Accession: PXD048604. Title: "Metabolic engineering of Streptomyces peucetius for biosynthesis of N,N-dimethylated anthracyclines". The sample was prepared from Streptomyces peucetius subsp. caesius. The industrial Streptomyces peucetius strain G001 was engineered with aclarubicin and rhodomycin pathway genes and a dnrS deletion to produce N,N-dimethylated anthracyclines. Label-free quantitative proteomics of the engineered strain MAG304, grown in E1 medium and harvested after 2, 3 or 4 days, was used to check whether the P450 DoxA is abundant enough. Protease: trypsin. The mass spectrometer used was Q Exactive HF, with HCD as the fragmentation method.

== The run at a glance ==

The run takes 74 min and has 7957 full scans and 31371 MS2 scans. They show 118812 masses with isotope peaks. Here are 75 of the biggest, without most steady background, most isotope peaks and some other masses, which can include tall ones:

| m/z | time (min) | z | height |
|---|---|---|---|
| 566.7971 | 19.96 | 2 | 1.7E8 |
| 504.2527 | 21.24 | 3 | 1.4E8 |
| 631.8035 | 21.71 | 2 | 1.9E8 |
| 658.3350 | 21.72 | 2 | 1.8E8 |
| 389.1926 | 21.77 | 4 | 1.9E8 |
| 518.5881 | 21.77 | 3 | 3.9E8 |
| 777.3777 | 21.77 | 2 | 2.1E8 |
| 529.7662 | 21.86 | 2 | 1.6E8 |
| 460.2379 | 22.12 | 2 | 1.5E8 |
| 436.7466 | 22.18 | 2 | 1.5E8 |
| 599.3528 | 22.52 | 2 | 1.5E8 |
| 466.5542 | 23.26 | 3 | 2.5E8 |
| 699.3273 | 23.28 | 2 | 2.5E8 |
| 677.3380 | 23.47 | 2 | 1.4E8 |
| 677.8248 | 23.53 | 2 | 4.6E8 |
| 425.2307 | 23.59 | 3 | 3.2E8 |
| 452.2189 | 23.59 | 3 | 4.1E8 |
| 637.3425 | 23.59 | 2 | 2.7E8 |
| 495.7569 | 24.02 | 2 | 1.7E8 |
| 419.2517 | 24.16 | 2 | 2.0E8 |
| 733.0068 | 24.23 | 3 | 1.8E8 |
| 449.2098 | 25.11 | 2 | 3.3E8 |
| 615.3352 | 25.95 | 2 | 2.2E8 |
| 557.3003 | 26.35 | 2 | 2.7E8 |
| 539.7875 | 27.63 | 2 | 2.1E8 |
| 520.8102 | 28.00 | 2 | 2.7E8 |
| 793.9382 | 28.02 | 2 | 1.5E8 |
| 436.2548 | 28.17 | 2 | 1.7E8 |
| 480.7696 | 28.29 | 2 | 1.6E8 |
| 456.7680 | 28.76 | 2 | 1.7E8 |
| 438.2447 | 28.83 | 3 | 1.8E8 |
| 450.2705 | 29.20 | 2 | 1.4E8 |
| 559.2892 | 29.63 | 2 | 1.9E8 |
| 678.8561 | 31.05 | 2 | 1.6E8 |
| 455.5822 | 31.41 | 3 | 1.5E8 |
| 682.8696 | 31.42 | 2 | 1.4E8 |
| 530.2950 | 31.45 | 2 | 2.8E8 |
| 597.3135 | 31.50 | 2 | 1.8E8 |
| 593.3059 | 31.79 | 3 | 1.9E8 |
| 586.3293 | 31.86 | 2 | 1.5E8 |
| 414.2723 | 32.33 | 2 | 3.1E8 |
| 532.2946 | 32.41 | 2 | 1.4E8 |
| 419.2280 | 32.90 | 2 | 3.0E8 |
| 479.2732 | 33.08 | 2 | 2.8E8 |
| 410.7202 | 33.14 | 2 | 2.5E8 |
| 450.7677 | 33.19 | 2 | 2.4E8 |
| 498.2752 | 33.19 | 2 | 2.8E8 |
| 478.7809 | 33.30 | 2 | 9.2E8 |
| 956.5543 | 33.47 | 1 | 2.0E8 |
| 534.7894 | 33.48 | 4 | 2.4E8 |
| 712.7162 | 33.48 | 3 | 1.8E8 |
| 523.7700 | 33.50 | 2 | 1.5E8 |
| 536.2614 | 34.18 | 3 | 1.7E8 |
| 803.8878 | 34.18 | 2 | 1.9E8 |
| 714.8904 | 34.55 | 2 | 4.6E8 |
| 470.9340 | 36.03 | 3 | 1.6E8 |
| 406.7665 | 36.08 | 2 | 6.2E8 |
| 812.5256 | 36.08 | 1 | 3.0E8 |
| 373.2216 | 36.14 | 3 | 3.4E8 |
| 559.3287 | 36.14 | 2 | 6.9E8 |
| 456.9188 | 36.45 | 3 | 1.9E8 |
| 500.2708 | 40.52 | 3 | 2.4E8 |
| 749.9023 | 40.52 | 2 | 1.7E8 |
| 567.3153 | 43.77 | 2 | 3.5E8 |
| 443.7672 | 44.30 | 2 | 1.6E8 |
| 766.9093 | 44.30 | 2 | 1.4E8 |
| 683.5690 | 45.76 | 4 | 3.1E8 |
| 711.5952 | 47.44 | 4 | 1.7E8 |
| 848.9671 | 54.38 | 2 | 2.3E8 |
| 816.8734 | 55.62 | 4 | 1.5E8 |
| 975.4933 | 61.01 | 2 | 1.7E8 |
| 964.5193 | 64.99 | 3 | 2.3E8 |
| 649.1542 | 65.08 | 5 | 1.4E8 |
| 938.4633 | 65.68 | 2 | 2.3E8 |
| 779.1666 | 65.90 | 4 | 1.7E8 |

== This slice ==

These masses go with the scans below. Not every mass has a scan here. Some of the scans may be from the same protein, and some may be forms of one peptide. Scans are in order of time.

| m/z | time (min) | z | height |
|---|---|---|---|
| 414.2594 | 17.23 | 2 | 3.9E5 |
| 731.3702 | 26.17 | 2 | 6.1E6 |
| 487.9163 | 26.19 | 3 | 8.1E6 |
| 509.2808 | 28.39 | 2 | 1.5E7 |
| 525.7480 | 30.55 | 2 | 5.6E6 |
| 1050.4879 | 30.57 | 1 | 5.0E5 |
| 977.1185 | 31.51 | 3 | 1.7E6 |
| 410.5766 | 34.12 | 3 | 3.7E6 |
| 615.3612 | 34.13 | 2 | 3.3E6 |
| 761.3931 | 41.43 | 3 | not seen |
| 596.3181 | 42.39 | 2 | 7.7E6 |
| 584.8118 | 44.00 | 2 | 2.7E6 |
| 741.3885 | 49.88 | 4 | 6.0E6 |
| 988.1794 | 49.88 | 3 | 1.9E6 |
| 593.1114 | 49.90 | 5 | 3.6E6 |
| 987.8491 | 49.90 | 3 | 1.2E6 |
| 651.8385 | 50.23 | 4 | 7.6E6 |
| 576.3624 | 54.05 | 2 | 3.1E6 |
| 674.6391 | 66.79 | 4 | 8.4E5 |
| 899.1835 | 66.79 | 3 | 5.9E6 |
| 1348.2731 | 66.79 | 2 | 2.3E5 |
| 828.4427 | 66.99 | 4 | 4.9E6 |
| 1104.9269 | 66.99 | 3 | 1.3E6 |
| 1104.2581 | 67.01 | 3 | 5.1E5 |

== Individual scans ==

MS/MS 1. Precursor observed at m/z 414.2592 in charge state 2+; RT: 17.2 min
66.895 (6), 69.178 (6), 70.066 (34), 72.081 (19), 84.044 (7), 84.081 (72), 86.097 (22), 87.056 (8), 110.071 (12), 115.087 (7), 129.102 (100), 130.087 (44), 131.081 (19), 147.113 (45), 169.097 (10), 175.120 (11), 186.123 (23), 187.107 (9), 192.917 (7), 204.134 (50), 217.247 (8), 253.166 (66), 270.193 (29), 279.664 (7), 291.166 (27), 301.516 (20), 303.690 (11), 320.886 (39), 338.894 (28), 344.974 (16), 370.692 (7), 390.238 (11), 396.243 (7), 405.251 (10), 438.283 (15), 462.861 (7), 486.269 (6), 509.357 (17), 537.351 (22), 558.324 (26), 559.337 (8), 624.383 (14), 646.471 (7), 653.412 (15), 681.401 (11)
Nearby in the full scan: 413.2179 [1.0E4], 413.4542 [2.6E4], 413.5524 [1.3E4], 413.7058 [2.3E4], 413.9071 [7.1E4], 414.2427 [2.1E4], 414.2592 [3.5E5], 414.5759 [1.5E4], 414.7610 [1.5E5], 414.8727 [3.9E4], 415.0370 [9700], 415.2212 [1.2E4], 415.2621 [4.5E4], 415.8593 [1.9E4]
Assigned peaks:
y1-H2O: 129.10
immonium K-NH3: 84.08
b2-NH3: 253.17
y2: 204.13
y1: 147.11
y1-NH3: 130.09
immonium P: 70.07
b2: 270.19
y3: 291.17
y6: 558.32
y2-H2O: 186.12
b5: 537.35
immonium L/I: 86.10
immonium V: 72.08
a5: 509.36
b4: 438.28
a7: 653.41
b6: 624.38
y4: 390.24
b6-H2O++: 303.69
b7: 681.40
parent-H2O++: 405.25
internal-PA: 169.10
y2-NH3: 187.11
y6++: 279.66
Candidates:
  LRPAVSGK (confident)

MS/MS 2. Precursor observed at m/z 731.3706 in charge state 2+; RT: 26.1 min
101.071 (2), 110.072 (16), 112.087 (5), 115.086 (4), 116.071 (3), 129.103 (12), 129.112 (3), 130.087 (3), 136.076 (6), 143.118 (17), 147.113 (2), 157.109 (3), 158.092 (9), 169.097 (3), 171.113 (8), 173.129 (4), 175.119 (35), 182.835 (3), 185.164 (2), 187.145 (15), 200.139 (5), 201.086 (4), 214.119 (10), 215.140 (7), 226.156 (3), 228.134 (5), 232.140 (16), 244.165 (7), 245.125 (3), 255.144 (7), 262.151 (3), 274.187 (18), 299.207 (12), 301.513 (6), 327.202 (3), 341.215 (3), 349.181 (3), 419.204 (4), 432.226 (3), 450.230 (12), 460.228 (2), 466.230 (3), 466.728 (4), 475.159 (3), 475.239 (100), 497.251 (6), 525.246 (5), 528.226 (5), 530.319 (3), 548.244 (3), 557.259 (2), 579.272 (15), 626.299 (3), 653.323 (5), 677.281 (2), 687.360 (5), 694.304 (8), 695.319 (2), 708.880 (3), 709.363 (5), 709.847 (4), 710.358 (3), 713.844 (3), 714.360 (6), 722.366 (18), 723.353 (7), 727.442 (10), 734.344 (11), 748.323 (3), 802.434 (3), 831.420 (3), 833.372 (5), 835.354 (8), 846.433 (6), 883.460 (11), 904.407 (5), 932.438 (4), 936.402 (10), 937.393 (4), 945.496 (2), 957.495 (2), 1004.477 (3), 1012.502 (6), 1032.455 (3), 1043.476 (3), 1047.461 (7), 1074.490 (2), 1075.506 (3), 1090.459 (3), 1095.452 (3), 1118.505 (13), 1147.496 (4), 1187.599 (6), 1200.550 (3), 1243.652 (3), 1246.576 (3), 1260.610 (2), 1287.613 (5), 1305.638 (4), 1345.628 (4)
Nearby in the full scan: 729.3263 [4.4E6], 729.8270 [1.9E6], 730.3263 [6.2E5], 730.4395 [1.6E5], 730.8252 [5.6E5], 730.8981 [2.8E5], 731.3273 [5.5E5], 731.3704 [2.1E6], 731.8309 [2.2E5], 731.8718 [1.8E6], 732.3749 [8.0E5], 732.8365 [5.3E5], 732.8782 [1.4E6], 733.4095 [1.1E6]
Assigned peaks:
y8++: 475.24
y1: 175.12
parent-H2O++: 722.37
internal-GI-CO: 143.12
y5: 579.27
y10-NH3: 1118.51
a2: 129.10
a4: 299.21
y4: 450.23
b9: 883.46
b3: 214.12
y1-NH3: 158.09
y6: 694.30
internal-GI: 171.11
y9-NH3: 1047.46
b10: 1012.50
internal-GGI: 228.13
immonium R-NH3: 112.09
b13: 1287.61
y12++: 653.32
y7-NH3: 833.37
y12: 1305.64
y8-NH3: 932.44
y13-NH3: 1345.63
y8-NH3++: 466.73
y8-H2O++: 466.23
y1-H2O: 157.11
y4-H2O: 432.23
immonium R: 129.11
b4: 327.20
y2-NH3: 245.13
y2: 262.15
y3: 349.18
y6-NH3: 677.28
Candidates:
  VGGIADVRDETSSR (confident)

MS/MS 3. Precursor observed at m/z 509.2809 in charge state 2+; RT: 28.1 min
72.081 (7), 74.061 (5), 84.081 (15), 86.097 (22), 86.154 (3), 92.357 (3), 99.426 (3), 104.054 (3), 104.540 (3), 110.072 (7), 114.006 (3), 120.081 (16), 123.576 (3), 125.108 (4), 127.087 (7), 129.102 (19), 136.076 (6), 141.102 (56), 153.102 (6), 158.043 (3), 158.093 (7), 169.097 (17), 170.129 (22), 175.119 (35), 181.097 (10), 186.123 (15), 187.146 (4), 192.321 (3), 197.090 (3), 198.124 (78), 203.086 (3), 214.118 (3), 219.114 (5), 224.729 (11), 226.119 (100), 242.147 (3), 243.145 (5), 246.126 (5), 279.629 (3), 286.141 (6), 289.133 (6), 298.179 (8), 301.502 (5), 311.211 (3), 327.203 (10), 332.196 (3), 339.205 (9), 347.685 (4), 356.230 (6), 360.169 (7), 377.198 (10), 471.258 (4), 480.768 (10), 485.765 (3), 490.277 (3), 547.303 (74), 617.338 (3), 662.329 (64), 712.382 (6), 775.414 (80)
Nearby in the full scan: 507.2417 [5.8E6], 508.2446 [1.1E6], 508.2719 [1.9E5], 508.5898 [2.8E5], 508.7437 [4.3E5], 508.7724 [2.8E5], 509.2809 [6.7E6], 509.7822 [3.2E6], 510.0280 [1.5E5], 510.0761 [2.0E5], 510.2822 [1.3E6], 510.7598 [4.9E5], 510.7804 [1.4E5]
Assigned peaks:
b3-NH3: 226.12
y6: 775.41
y5: 662.33
y1: 175.12
immonium L/I: 86.10
b2-NH3: 169.10
b2: 186.12
immonium K-NH3: 84.08
y8++: 480.77
b4-NH3: 339.21
y1-NH3: 158.09
b4: 356.23
immonium T: 74.06
b3: 243.15
Candidates:
  GKGITAEWR (tentative)

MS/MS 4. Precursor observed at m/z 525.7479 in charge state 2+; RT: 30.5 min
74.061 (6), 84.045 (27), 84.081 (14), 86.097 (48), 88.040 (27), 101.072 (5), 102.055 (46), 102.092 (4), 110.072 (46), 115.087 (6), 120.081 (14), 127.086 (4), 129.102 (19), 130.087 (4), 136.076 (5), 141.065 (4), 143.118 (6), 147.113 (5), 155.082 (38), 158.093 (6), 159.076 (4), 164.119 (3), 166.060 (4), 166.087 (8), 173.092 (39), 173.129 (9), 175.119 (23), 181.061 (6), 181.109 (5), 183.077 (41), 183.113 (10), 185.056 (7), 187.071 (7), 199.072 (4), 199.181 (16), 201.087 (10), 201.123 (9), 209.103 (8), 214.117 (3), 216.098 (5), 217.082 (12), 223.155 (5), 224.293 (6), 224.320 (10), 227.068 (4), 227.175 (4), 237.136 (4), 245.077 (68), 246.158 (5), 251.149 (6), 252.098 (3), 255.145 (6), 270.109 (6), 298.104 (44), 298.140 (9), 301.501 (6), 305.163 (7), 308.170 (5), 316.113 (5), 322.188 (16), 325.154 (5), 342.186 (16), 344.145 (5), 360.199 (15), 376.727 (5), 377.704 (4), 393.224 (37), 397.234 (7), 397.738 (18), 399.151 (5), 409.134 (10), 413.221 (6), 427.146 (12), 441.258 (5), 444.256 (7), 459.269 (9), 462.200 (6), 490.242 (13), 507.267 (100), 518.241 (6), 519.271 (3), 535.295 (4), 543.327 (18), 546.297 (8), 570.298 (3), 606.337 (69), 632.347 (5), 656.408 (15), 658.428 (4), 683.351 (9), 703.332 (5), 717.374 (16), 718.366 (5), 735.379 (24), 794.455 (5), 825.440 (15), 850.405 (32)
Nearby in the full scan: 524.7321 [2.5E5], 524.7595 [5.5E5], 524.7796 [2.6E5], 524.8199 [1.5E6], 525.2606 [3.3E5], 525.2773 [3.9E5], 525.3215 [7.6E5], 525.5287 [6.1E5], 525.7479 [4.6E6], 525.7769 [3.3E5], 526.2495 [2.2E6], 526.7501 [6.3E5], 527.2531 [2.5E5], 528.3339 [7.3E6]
Assigned peaks:
y4: 507.27
y5: 606.34
internal-DE: 245.08
a1: 102.06
b3-H2O: 298.10
b2-H2O: 183.08
a2: 173.09
y3: 393.22
y7: 850.41
immonium D: 88.04
immonium E-H2O: 84.05
y6: 735.38
y6-H2O: 717.37
internal-NAR: 342.19
y2: 322.19
immonium F: 120.08
y4-NH3: 490.24
internal-DE-CO: 217.08
b4-H2O: 427.15
b2: 201.09
y1: 166.09
y2-NH3: 305.16
internal-AD: 187.07
b3: 316.11
internal-DEV: 344.15
internal-VNAR: 441.26
internal-DE-H2O: 227.07
internal-AD-CO: 159.08
internal-VN: 214.12
Candidates:
  EADEVNARF (confident)

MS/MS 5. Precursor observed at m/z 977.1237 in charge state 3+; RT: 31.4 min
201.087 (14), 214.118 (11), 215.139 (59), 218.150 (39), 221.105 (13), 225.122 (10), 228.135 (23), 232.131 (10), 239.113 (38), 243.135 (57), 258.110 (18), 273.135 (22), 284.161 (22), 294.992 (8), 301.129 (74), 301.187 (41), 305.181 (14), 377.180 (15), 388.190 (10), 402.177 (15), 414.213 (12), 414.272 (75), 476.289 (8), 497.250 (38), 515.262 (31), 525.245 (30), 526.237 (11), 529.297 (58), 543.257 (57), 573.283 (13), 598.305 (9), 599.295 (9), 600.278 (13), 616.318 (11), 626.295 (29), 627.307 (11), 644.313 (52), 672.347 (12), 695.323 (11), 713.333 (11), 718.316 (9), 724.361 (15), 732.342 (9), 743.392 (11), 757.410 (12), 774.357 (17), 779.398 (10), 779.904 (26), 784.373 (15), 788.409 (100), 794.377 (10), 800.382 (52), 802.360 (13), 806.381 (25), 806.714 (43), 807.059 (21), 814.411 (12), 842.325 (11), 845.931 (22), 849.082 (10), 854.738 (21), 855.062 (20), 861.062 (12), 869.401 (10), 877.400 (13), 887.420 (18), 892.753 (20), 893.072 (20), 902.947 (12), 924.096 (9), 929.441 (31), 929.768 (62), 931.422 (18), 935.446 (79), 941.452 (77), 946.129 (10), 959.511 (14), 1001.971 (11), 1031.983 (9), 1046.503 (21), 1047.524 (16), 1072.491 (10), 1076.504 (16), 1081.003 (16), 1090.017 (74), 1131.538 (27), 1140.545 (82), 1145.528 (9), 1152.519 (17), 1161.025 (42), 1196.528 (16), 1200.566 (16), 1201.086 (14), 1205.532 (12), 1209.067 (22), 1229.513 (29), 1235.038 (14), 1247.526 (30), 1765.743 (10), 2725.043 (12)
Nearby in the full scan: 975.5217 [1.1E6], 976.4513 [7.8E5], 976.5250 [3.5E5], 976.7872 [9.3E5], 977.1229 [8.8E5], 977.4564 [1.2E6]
Assigned peaks: no assignments
Candidates: no peptide assigned

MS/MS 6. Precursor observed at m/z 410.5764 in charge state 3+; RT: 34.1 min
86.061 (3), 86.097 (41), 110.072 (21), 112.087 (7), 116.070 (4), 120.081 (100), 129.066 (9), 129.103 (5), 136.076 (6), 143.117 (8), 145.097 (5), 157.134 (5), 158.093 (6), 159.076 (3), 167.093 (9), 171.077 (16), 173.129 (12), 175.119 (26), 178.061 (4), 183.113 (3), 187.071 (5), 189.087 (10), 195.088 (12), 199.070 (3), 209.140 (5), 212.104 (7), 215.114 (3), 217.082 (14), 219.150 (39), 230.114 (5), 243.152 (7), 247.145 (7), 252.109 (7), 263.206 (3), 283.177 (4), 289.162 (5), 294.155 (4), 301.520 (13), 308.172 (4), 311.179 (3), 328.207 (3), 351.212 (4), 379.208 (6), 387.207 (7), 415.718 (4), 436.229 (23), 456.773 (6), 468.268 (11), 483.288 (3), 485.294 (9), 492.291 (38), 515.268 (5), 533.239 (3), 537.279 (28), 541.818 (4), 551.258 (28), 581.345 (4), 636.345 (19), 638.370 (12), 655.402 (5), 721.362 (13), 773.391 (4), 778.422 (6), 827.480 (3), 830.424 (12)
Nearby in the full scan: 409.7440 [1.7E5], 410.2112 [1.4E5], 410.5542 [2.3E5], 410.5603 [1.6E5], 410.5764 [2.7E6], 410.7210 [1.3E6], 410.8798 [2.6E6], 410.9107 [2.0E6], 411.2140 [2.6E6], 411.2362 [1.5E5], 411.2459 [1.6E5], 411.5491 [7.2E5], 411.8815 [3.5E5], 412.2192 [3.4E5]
Assigned peaks:
immonium F: 120.08
immonium L/I: 86.10
a2: 219.15
y10++: 492.29
y1: 175.12
y6-NH3: 638.37
y4-NH3: 468.27
y4: 485.29
internal-AG: 129.07
y4++: 243.15
internal-AGT-H2O: 212.10
b2: 247.15
immonium R-NH3: 112.09
y1-NH3: 158.09
y9++: 456.77
y6: 655.40
internal-AGT: 230.11
internal-GT: 159.08
y6++: 328.21
y10-H2O++: 483.29
Candidates:
  FVAGTVGLPGRR (confident)
From: DUF3090 domain-containing protein (OGH68_07000, A0ABY6I2N4)
Likely also present: TDALGHVTFGGR [z=3] - b2 217.08, y3 289.16, y4 436.23, y5 537.28, y6 636.35, y8 830.42

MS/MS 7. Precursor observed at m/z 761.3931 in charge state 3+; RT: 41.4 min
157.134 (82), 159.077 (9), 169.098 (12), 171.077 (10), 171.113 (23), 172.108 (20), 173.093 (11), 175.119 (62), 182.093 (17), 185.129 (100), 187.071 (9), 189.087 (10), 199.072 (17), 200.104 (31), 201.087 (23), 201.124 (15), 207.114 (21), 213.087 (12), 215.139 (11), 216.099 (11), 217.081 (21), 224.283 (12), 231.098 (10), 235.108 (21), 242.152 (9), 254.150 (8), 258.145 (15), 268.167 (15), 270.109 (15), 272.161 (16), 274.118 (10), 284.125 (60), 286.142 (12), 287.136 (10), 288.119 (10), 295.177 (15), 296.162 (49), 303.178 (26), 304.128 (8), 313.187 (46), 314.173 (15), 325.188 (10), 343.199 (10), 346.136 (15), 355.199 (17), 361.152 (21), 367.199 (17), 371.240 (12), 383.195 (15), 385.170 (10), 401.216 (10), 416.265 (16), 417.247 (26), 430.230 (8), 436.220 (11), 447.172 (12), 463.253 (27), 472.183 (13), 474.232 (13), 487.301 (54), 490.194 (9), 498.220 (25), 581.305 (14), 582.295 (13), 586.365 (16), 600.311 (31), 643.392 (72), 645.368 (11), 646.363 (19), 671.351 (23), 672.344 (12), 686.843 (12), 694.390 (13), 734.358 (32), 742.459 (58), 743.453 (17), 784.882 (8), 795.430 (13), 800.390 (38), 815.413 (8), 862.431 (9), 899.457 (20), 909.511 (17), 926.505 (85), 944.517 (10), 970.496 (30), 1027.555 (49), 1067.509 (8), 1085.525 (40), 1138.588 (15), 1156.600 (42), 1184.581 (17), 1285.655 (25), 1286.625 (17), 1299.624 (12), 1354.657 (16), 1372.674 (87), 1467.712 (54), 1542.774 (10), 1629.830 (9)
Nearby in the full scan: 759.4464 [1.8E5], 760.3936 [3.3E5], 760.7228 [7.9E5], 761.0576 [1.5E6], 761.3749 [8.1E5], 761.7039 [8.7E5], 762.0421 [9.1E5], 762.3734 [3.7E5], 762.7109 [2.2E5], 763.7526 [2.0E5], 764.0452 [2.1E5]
Assigned peaks:
internal-PAD: 284.13
y15: 1467.71
b3-NH3: 296.16
b3: 313.19
y11: 1085.53
y8: 800.39
y15++: 734.36
b2: 200.10
y6: 600.31
y10: 970.50
y5: 463.25
internal-PADVD: 498.22
y7: 671.35
a2: 172.11
y9: 899.46
y12: 1184.58
b2-H2O: 182.09
b4-NH3: 367.20
internal-LAS: 272.16
b3-H2O: 295.18
internal-PADV: 383.20
b7-H2O: 581.31
b7-NH3: 582.30
b8-H2O: 694.39
b9-H2O: 795.43
internal-ADV: 286.14
y13: 1299.62
internal-SAG: 216.10
internal-TPAD: 385.17
internal-ALAS: 343.20
internal-ASAG: 287.14
internal-AGL: 242.15
internal-LAS-H2O: 254.15
y16++: 784.88
Candidates:
  QALASAGLTPADVDAVEAHGTGTK as its M+2 isotope (confident)

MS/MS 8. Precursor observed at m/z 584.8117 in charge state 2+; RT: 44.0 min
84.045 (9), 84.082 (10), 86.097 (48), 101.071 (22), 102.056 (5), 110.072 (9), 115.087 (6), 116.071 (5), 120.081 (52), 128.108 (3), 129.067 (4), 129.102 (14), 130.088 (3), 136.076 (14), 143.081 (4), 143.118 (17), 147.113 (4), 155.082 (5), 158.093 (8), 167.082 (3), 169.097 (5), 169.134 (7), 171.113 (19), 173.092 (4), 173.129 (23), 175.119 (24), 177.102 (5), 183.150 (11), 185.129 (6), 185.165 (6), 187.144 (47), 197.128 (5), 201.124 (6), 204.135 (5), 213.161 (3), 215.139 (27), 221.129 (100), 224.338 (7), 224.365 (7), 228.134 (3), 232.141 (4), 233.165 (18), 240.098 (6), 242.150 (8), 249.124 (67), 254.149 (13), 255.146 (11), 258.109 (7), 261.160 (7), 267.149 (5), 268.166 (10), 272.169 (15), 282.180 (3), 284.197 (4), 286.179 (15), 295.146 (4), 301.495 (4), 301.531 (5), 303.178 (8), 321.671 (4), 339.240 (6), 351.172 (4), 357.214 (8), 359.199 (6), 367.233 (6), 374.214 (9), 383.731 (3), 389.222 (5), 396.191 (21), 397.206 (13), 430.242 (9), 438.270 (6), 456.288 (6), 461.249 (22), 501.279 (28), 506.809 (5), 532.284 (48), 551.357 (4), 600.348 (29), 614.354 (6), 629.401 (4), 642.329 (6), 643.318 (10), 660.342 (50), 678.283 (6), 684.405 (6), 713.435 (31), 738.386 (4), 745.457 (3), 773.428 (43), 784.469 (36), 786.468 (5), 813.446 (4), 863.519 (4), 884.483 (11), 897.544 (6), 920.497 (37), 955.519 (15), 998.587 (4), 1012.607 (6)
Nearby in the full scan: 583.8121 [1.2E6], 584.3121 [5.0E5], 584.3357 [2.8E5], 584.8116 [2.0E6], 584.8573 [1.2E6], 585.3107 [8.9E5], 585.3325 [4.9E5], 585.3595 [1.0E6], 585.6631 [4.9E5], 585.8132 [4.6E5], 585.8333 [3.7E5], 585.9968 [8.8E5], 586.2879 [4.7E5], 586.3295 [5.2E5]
Assigned peaks:
a2: 221.13
b2: 249.12
immonium F: 120.08
y7: 660.34
y6: 532.28
immonium L/I: 86.10
y8: 773.43
y9: 920.50
y1: 175.12
immonium Q: 101.07
y5: 461.25
b3: 396.19
internal-FL-CO: 233.17
y7-NH3: 643.32
y4: 374.21
immonium Q-NH3: 84.05
y3: 303.18
y1-NH3: 158.09
internal-LQ: 242.15
internal-FL: 261.16
internal-AA-CO: 115.09
y7-H2O: 642.33
internal-FF-CO: 267.15
internal-FLQ: 389.22
internal-AA: 143.08
internal-FF: 295.15
y2: 232.14
internal-AG: 129.07
y7-H2O++: 321.67
Candidates:
  TFFLQASAAGR (confident)
From: DUF3090 domain-containing protein (OGH68_07000, A0ABY6I2N4)

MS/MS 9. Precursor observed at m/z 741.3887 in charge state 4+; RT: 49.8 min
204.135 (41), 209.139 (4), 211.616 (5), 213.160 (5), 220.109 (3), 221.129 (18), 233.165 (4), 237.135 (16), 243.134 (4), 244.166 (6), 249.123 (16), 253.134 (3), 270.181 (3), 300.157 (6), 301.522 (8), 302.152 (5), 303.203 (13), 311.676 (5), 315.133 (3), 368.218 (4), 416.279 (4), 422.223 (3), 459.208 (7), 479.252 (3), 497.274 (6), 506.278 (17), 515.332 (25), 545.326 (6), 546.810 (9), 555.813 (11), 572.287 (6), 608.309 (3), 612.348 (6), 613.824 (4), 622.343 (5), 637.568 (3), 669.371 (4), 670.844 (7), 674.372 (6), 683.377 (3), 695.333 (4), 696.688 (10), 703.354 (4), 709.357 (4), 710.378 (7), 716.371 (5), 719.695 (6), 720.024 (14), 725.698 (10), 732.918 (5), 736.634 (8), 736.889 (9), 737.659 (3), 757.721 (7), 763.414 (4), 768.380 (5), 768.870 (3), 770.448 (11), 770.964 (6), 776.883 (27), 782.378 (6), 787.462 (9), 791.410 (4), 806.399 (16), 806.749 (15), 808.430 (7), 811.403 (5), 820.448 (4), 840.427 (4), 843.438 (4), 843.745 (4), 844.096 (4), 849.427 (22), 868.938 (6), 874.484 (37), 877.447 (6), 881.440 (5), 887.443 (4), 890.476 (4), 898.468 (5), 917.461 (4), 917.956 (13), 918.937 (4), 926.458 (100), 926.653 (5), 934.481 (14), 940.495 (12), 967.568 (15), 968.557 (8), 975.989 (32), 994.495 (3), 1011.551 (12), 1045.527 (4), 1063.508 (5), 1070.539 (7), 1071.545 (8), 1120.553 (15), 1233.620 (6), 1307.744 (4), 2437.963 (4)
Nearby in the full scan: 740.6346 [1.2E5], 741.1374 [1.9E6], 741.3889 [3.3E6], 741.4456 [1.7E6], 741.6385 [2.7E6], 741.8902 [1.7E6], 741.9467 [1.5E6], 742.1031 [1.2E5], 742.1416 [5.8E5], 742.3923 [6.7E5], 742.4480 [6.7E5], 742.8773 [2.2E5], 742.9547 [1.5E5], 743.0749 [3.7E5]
Assigned peaks:
b17++: 926.46
y2: 204.14
y8: 874.48
b18++: 975.99
b14++: 776.88
b23+++: 849.43
y9++: 506.28
internal-VH: 237.14
b22+++: 806.40
y3: 303.20
b17-NH3++: 917.96
y9: 1011.55
y10++: 555.81
b19+++: 696.69
b20+++: 725.70
y7: 787.46
parent-NH3++++: 736.89
y10-H2O++: 546.81
b10 isotope: 1071.55
parent-H2O++++: 736.63
b13-H2O++: 710.38
internal-SLEE: 459.21
b10: 1070.54
b12++: 670.84
y6: 674.37
internal-DLA: 300.16
y9-H2O++: 497.27
b16++: 868.94
y5: 545.33
b6: 622.34
b14-NH3++: 768.38
b6++: 311.68
internal-VI: 213.16
b4++: 211.62
b7++: 368.22
b17-H2O++: 917.46
b11++: 613.82
y4: 416.28
internal-VH-CO: 209.14
internal-LE: 243.13
b5-H2O++: 253.13
internal-VIG: 270.18
b4: 422.22
Candidates:
  RAGHTVIGYDRNPDLADVHSLEELVGK as its M+1 isotope (confident)

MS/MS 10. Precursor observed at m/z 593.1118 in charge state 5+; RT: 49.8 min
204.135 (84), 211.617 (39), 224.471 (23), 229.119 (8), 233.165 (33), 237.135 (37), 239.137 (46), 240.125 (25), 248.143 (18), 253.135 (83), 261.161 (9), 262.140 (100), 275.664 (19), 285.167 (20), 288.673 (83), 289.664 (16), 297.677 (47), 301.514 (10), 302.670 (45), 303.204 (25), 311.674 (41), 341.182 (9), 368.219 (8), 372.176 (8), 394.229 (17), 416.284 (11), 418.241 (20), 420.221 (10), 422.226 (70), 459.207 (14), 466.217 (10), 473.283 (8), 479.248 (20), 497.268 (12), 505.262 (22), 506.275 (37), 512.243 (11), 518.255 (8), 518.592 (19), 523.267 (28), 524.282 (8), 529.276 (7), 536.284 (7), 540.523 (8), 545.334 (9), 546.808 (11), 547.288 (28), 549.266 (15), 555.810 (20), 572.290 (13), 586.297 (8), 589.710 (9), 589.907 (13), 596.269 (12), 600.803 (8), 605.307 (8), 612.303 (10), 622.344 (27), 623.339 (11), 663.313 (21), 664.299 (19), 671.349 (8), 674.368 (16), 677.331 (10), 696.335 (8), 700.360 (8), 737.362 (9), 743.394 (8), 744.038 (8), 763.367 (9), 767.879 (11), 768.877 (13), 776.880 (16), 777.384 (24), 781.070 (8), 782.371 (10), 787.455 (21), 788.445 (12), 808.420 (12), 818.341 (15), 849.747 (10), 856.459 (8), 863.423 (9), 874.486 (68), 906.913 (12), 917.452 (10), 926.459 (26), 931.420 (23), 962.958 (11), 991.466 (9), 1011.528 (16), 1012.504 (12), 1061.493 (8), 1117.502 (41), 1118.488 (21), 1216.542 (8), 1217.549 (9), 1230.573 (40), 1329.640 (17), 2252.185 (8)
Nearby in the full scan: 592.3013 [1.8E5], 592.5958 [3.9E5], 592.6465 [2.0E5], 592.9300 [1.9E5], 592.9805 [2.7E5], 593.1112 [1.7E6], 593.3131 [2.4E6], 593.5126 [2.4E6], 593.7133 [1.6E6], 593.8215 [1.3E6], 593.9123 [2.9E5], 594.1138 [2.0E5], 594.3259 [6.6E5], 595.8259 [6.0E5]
Assigned peaks:
b5++: 262.14
y2: 204.14
b5-H2O++: 253.14
b4: 422.23
y8: 874.49
b6-H2O++: 302.67
b6++: 311.67
b4++: 211.62
y9++: 506.28
internal-VH: 237.14
y10-NH3++: 547.29
b5: 523.27
b6: 622.34
b17++: 926.46
y3: 303.20
b14++ isotope: 777.38
b5-H2O: 505.26
y7: 787.46
y10++: 555.81
b3: 285.17
y7++: 394.23
b14++: 776.88
y9: 1011.53
y6: 674.37
internal-SLEE: 459.21
parent-NH3^5 isotope: 589.91
y9-H2O++: 497.27
y4: 416.28
y10-H2O++: 546.81
b14-H2O++: 767.88
b17-H2O++: 917.45
parent-NH3^5: 589.71
y5: 545.33
b7++: 368.22
internal-DL: 229.12
b6-NH3: 605.31
b14+++: 518.26
internal-LEE: 372.18
Candidates:
  RAGHTVIGYDRNPDLADVHSLEELVGK (confident)

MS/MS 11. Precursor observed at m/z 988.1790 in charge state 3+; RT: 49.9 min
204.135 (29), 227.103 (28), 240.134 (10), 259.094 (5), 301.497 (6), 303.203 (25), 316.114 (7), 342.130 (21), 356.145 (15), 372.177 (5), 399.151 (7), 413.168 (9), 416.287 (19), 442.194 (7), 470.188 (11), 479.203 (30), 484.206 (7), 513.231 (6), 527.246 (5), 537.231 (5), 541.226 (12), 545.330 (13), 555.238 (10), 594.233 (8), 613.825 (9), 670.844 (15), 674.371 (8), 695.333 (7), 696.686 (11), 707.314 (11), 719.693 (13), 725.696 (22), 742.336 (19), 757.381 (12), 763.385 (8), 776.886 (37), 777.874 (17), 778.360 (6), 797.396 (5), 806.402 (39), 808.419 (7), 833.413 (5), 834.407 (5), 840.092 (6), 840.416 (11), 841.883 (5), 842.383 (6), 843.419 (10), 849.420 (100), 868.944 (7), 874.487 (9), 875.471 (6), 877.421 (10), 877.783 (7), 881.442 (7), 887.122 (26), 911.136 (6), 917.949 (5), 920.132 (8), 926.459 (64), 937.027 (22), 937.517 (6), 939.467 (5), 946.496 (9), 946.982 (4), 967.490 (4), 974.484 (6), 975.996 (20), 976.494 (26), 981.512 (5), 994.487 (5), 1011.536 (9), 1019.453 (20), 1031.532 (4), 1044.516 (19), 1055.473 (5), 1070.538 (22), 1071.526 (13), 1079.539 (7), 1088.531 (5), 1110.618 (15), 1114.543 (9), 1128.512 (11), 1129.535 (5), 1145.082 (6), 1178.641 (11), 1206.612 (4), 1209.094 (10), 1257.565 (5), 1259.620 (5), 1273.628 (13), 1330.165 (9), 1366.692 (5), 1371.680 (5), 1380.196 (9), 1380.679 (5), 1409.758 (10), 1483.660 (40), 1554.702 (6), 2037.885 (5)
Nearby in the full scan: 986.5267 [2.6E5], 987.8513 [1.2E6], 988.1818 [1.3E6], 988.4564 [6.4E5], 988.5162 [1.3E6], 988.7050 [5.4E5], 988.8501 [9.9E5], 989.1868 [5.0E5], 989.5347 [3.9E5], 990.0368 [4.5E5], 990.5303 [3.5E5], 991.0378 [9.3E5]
Assigned peaks:
b17++: 926.46
b14++: 776.89
y2: 204.14
b18++ isotope: 976.49
y3: 303.20
b10: 1070.54
b18++: 976.00
y4: 416.29
b19++: 1044.52
y10: 1110.62
b12++: 670.84
y5: 545.33
b23++: 1273.63
b22++: 1209.09
y13: 1409.76
y17++: 946.50
y8: 874.49
y9: 1011.54
b11++: 613.83
b24++: 1330.17
y6: 674.37
b16++: 868.94
b17-NH3++: 917.95
internal-LEE: 372.18
Candidates:
  RAGHTVIGYDRNPDLADVHSLEELVGK as its M+1 isotope (confident)

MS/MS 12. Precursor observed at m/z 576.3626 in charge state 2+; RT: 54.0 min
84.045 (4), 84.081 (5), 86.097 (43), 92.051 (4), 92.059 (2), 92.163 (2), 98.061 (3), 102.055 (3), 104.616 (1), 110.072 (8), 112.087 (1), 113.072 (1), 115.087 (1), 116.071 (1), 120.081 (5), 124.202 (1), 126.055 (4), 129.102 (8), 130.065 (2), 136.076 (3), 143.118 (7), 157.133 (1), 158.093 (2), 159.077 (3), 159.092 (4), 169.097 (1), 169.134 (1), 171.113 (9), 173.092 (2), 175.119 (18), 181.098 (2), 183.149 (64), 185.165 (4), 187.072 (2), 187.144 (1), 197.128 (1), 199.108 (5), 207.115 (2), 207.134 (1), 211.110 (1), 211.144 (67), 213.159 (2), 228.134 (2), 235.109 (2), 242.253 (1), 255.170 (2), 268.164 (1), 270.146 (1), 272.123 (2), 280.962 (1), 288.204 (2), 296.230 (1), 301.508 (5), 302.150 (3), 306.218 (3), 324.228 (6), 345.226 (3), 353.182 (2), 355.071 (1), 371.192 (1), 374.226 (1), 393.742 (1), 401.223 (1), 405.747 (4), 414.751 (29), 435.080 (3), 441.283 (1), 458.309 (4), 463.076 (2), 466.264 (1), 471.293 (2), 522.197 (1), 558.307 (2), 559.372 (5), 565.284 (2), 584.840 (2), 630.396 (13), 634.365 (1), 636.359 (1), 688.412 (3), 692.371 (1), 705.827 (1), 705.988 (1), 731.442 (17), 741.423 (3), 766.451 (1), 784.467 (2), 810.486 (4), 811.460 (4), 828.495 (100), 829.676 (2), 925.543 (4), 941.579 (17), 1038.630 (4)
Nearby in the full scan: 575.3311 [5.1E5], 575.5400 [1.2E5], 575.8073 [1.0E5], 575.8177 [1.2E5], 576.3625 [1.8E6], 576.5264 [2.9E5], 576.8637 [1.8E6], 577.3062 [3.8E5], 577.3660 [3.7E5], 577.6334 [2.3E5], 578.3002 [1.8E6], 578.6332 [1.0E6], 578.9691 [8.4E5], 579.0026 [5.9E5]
Assigned peaks:
y8: 828.50
b2: 211.14
a2: 183.15
immonium L/I: 86.10
y8++: 414.75
y1: 175.12
y7: 731.44
y9: 941.58
y6: 630.40
internal-LG: 171.11
internal-LG-CO: 143.12
b3: 324.23
internal-PT: 199.11
y8-H2O: 810.49
y8-H2O++: 405.75
y4: 458.31
y10: 1038.63
y3: 345.23
b3-H2O: 306.22
y1-NH3: 158.09
y2: 288.20
internal-TA: 173.09
y9++: 471.29
internal-PT-H2O: 181.10
y4-NH3: 441.28
internal-PTAT: 371.19
immonium R-NH3: 112.09
internal-PTA: 270.15
a3: 296.23
Candidates:
  LPLPTATLGLR (confident)

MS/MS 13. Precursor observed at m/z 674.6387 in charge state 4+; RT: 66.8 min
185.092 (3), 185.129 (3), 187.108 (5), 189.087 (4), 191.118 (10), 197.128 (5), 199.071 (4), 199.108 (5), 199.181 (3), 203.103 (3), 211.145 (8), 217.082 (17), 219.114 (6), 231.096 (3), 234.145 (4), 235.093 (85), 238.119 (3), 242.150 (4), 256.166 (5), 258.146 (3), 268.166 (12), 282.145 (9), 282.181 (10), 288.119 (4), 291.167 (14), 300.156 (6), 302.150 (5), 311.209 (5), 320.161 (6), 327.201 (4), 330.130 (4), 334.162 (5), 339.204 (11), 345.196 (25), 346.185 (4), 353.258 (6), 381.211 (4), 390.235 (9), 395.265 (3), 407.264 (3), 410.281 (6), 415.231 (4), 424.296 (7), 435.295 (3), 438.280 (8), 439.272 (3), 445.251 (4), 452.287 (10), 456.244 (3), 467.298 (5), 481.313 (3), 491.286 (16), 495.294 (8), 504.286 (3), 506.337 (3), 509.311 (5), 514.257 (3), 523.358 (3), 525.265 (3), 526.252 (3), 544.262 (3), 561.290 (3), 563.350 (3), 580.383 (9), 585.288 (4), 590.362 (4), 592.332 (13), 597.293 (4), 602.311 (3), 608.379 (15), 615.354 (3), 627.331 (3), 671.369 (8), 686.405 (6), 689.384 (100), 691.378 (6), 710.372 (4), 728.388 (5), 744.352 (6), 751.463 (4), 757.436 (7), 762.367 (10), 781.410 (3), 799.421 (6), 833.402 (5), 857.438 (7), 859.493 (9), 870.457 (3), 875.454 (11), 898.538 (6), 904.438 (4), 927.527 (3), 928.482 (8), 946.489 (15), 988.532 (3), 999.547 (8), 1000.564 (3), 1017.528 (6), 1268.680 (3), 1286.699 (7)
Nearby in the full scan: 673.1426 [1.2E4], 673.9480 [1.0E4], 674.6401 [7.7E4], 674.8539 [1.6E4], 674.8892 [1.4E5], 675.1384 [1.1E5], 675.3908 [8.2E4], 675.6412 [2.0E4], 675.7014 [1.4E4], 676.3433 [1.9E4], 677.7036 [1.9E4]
Assigned peaks:
y7: 689.38
y7++: 345.20
y5: 491.29
b7: 608.38
y3: 291.17
y6: 592.33
b3: 268.17
internal-GPLA: 339.20
b5: 452.29
internal-PLA: 282.18
y9: 859.49
y4: 390.24
internal-EGI-H2O: 282.15
a7: 580.38
y7-H2O: 671.37
internal-EGI: 300.16
b6: 509.31
y4-NH3++: 187.11
internal-TEG: 288.12
internal-LAG: 242.15
b7-H2O: 590.36
y2: 234.15
internal-PTTVG: 456.24
a6: 481.31
internal-TVG: 258.15
y10: 988.53
internal-PLALK: 523.36
internal-PLAL: 395.27
Candidates:
  LGPLAGVPLALKDIFTTEGIPTTVGSK (fairly confident)

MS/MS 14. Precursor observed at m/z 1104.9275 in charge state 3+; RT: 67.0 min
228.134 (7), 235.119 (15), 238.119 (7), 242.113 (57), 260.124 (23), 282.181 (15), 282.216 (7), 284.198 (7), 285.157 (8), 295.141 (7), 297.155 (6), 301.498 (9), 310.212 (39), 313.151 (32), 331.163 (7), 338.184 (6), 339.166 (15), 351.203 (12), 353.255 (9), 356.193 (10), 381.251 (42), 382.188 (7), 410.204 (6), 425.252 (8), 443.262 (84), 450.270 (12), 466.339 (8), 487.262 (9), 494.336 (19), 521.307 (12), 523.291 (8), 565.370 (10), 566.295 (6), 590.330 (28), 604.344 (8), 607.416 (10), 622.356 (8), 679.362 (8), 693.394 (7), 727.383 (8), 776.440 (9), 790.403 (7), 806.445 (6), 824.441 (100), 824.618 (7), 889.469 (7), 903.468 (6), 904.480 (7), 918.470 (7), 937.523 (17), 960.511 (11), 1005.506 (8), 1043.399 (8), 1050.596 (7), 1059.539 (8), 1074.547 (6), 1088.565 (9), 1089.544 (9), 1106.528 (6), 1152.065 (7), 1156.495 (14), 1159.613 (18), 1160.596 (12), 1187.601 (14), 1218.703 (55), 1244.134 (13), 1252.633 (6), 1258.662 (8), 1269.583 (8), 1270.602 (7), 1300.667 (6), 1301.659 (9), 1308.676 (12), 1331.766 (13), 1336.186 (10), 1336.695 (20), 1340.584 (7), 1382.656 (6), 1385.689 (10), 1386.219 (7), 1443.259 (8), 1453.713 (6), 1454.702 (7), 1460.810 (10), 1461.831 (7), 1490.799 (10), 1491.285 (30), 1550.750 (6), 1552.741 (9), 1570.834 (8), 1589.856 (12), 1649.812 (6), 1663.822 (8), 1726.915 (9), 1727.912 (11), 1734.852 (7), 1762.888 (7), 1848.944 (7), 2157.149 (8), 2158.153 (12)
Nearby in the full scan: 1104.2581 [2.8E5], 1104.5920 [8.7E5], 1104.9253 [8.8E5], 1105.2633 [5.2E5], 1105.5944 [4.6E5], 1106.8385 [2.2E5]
Assigned peaks:
y7: 824.44
y4: 443.26
b3-H2O: 242.11
y11: 1218.70
internal-PLV: 310.21
b4-H2O: 313.15
y5: 590.33
b3: 260.12
y24++ isotope: 1336.70
y8: 937.52
internal-APL: 282.18
internal-PH: 235.12
b23++: 1187.60
y22++: 1244.13
y12: 1331.77
y14: 1589.86
y15 isotope: 1727.91
y27++: 1490.80
y13: 1460.81
internal-PLVAIL: 607.42
y24++: 1336.19
y15: 1726.92
b7-H2O: 622.36
y6: 727.38
b6-H2O: 523.29
y20++: 1152.07
y9: 1050.60
b4: 331.16
b8-H2O: 693.39
internal-PQA: 297.16
y23++: 1300.67
b5-H2O: 410.20
Candidates:
  TASAPLVAILAADNEFHEELPALLPHFPQAK as its M+2 isotope (confident)

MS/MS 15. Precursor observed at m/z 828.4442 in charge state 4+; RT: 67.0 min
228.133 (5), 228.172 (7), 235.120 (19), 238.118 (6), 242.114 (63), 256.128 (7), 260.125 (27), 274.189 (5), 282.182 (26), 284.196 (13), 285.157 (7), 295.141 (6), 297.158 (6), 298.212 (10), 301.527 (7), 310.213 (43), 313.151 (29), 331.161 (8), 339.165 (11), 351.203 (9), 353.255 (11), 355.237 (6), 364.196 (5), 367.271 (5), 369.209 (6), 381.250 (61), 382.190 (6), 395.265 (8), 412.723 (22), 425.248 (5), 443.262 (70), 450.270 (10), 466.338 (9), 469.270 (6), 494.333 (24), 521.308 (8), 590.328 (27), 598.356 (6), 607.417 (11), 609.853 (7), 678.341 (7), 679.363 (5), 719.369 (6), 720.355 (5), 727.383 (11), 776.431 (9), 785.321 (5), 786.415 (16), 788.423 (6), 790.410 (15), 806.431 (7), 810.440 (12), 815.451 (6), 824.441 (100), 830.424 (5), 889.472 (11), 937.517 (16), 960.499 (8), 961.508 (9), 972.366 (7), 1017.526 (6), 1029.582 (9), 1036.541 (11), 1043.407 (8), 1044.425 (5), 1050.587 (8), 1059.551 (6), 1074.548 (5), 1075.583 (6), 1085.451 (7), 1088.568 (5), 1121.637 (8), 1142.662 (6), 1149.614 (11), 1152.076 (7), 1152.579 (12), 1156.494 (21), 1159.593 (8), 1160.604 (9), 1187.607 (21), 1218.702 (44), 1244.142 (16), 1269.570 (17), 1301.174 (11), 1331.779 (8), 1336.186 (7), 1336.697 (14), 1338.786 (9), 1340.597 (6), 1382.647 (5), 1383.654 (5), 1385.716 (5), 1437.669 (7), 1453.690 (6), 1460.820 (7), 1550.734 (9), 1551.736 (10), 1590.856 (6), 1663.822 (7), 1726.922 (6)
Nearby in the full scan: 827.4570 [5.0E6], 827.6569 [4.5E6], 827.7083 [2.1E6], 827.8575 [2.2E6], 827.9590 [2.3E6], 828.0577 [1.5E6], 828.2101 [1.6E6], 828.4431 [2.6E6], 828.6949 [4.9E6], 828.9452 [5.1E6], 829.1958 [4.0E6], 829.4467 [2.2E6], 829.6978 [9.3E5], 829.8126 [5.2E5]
Assigned peaks:
y7: 824.44
y4: 443.26
b3-H2O: 242.11
internal-APLV: 381.25
y11: 1218.70
internal-PLV: 310.21
b4-H2O: 313.15
y5: 590.33
b3: 260.13
internal-APL: 282.18
internal-PLVAI: 494.33
y7++: 412.72
b23++: 1187.61
internal-PH: 235.12
y8: 937.52
b24++: 1244.14
y24++ isotope: 1336.70
internal-LVA: 284.20
y20++ isotope: 1152.58
internal-PLVAIL: 607.42
y6: 727.38
internal-AIL: 298.21
b4: 331.16
y10: 1121.64
y12: 1331.78
internal-LPAL: 395.27
y24++: 1336.19
y13: 1460.82
y11++: 609.85
internal-SAP: 256.13
y20++: 1152.08
y8++: 469.27
internal-SAP-H2O: 238.12
y15: 1726.92
y25++: 1385.72
y6++: 364.20
y4-H2O: 425.25
Candidates:
  TASAPLVAILAADNEFHEELPALLPHFPQAK (confident)

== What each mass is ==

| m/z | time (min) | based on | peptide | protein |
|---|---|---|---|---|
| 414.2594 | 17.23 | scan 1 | LRPAVSGK | - |
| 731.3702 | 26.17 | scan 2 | VGGIADVRDETSSR | - |
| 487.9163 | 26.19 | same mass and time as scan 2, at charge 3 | VGGIADVRDETSSR | - |
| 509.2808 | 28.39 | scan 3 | GKGITAEWR (only a guess) | - |
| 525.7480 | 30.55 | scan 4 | EADEVNARF | - |
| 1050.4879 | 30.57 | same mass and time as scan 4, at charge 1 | EADEVNARF | - |
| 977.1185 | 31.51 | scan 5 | unknown | - |
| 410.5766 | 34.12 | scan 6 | FVAGTVGLPGRR | DUF3090 domain-containing protein (A0ABY6I2N4) |
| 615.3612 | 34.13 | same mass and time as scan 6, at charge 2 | FVAGTVGLPGRR | DUF3090 domain-containing protein (A0ABY6I2N4) |
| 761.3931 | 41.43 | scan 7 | QALASAGLTPADVDAVEAHGTGTK as its M+2 isotope | - |
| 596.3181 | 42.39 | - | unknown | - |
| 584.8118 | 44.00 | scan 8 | TFFLQASAAGR | DUF3090 domain-containing protein (A0ABY6I2N4) |
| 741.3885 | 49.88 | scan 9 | RAGHTVIGYDRNPDLADVHSLEELVGK as its M+1 isotope | - |
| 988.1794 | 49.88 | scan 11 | RAGHTVIGYDRNPDLADVHSLEELVGK as its M+1 isotope | - |
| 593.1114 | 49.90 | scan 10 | RAGHTVIGYDRNPDLADVHSLEELVGK | - |
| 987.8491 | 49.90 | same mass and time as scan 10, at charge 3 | RAGHTVIGYDRNPDLADVHSLEELVGK | - |
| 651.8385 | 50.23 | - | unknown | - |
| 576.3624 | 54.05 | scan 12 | LPLPTATLGLR | - |
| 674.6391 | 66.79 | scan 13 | LGPLAGVPLALKDIFTTEGIPTTVGSK | - |
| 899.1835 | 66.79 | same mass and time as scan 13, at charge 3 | LGPLAGVPLALKDIFTTEGIPTTVGSK | - |
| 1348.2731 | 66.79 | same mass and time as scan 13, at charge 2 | LGPLAGVPLALKDIFTTEGIPTTVGSK | - |
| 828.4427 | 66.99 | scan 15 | TASAPLVAILAADNEFHEELPALLPHFPQAK | - |
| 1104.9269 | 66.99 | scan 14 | TASAPLVAILAADNEFHEELPALLPHFPQAK as its M+2 isotope | - |
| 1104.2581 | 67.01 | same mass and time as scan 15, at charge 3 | TASAPLVAILAADNEFHEELPALLPHFPQAK | - |

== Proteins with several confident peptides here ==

- Scans 6 and 8: 2 peptides of DUF3090 domain-containing protein (OGH68_07000, A0ABY6I2N4). These scans cover residues 14-36 of its 196 residues.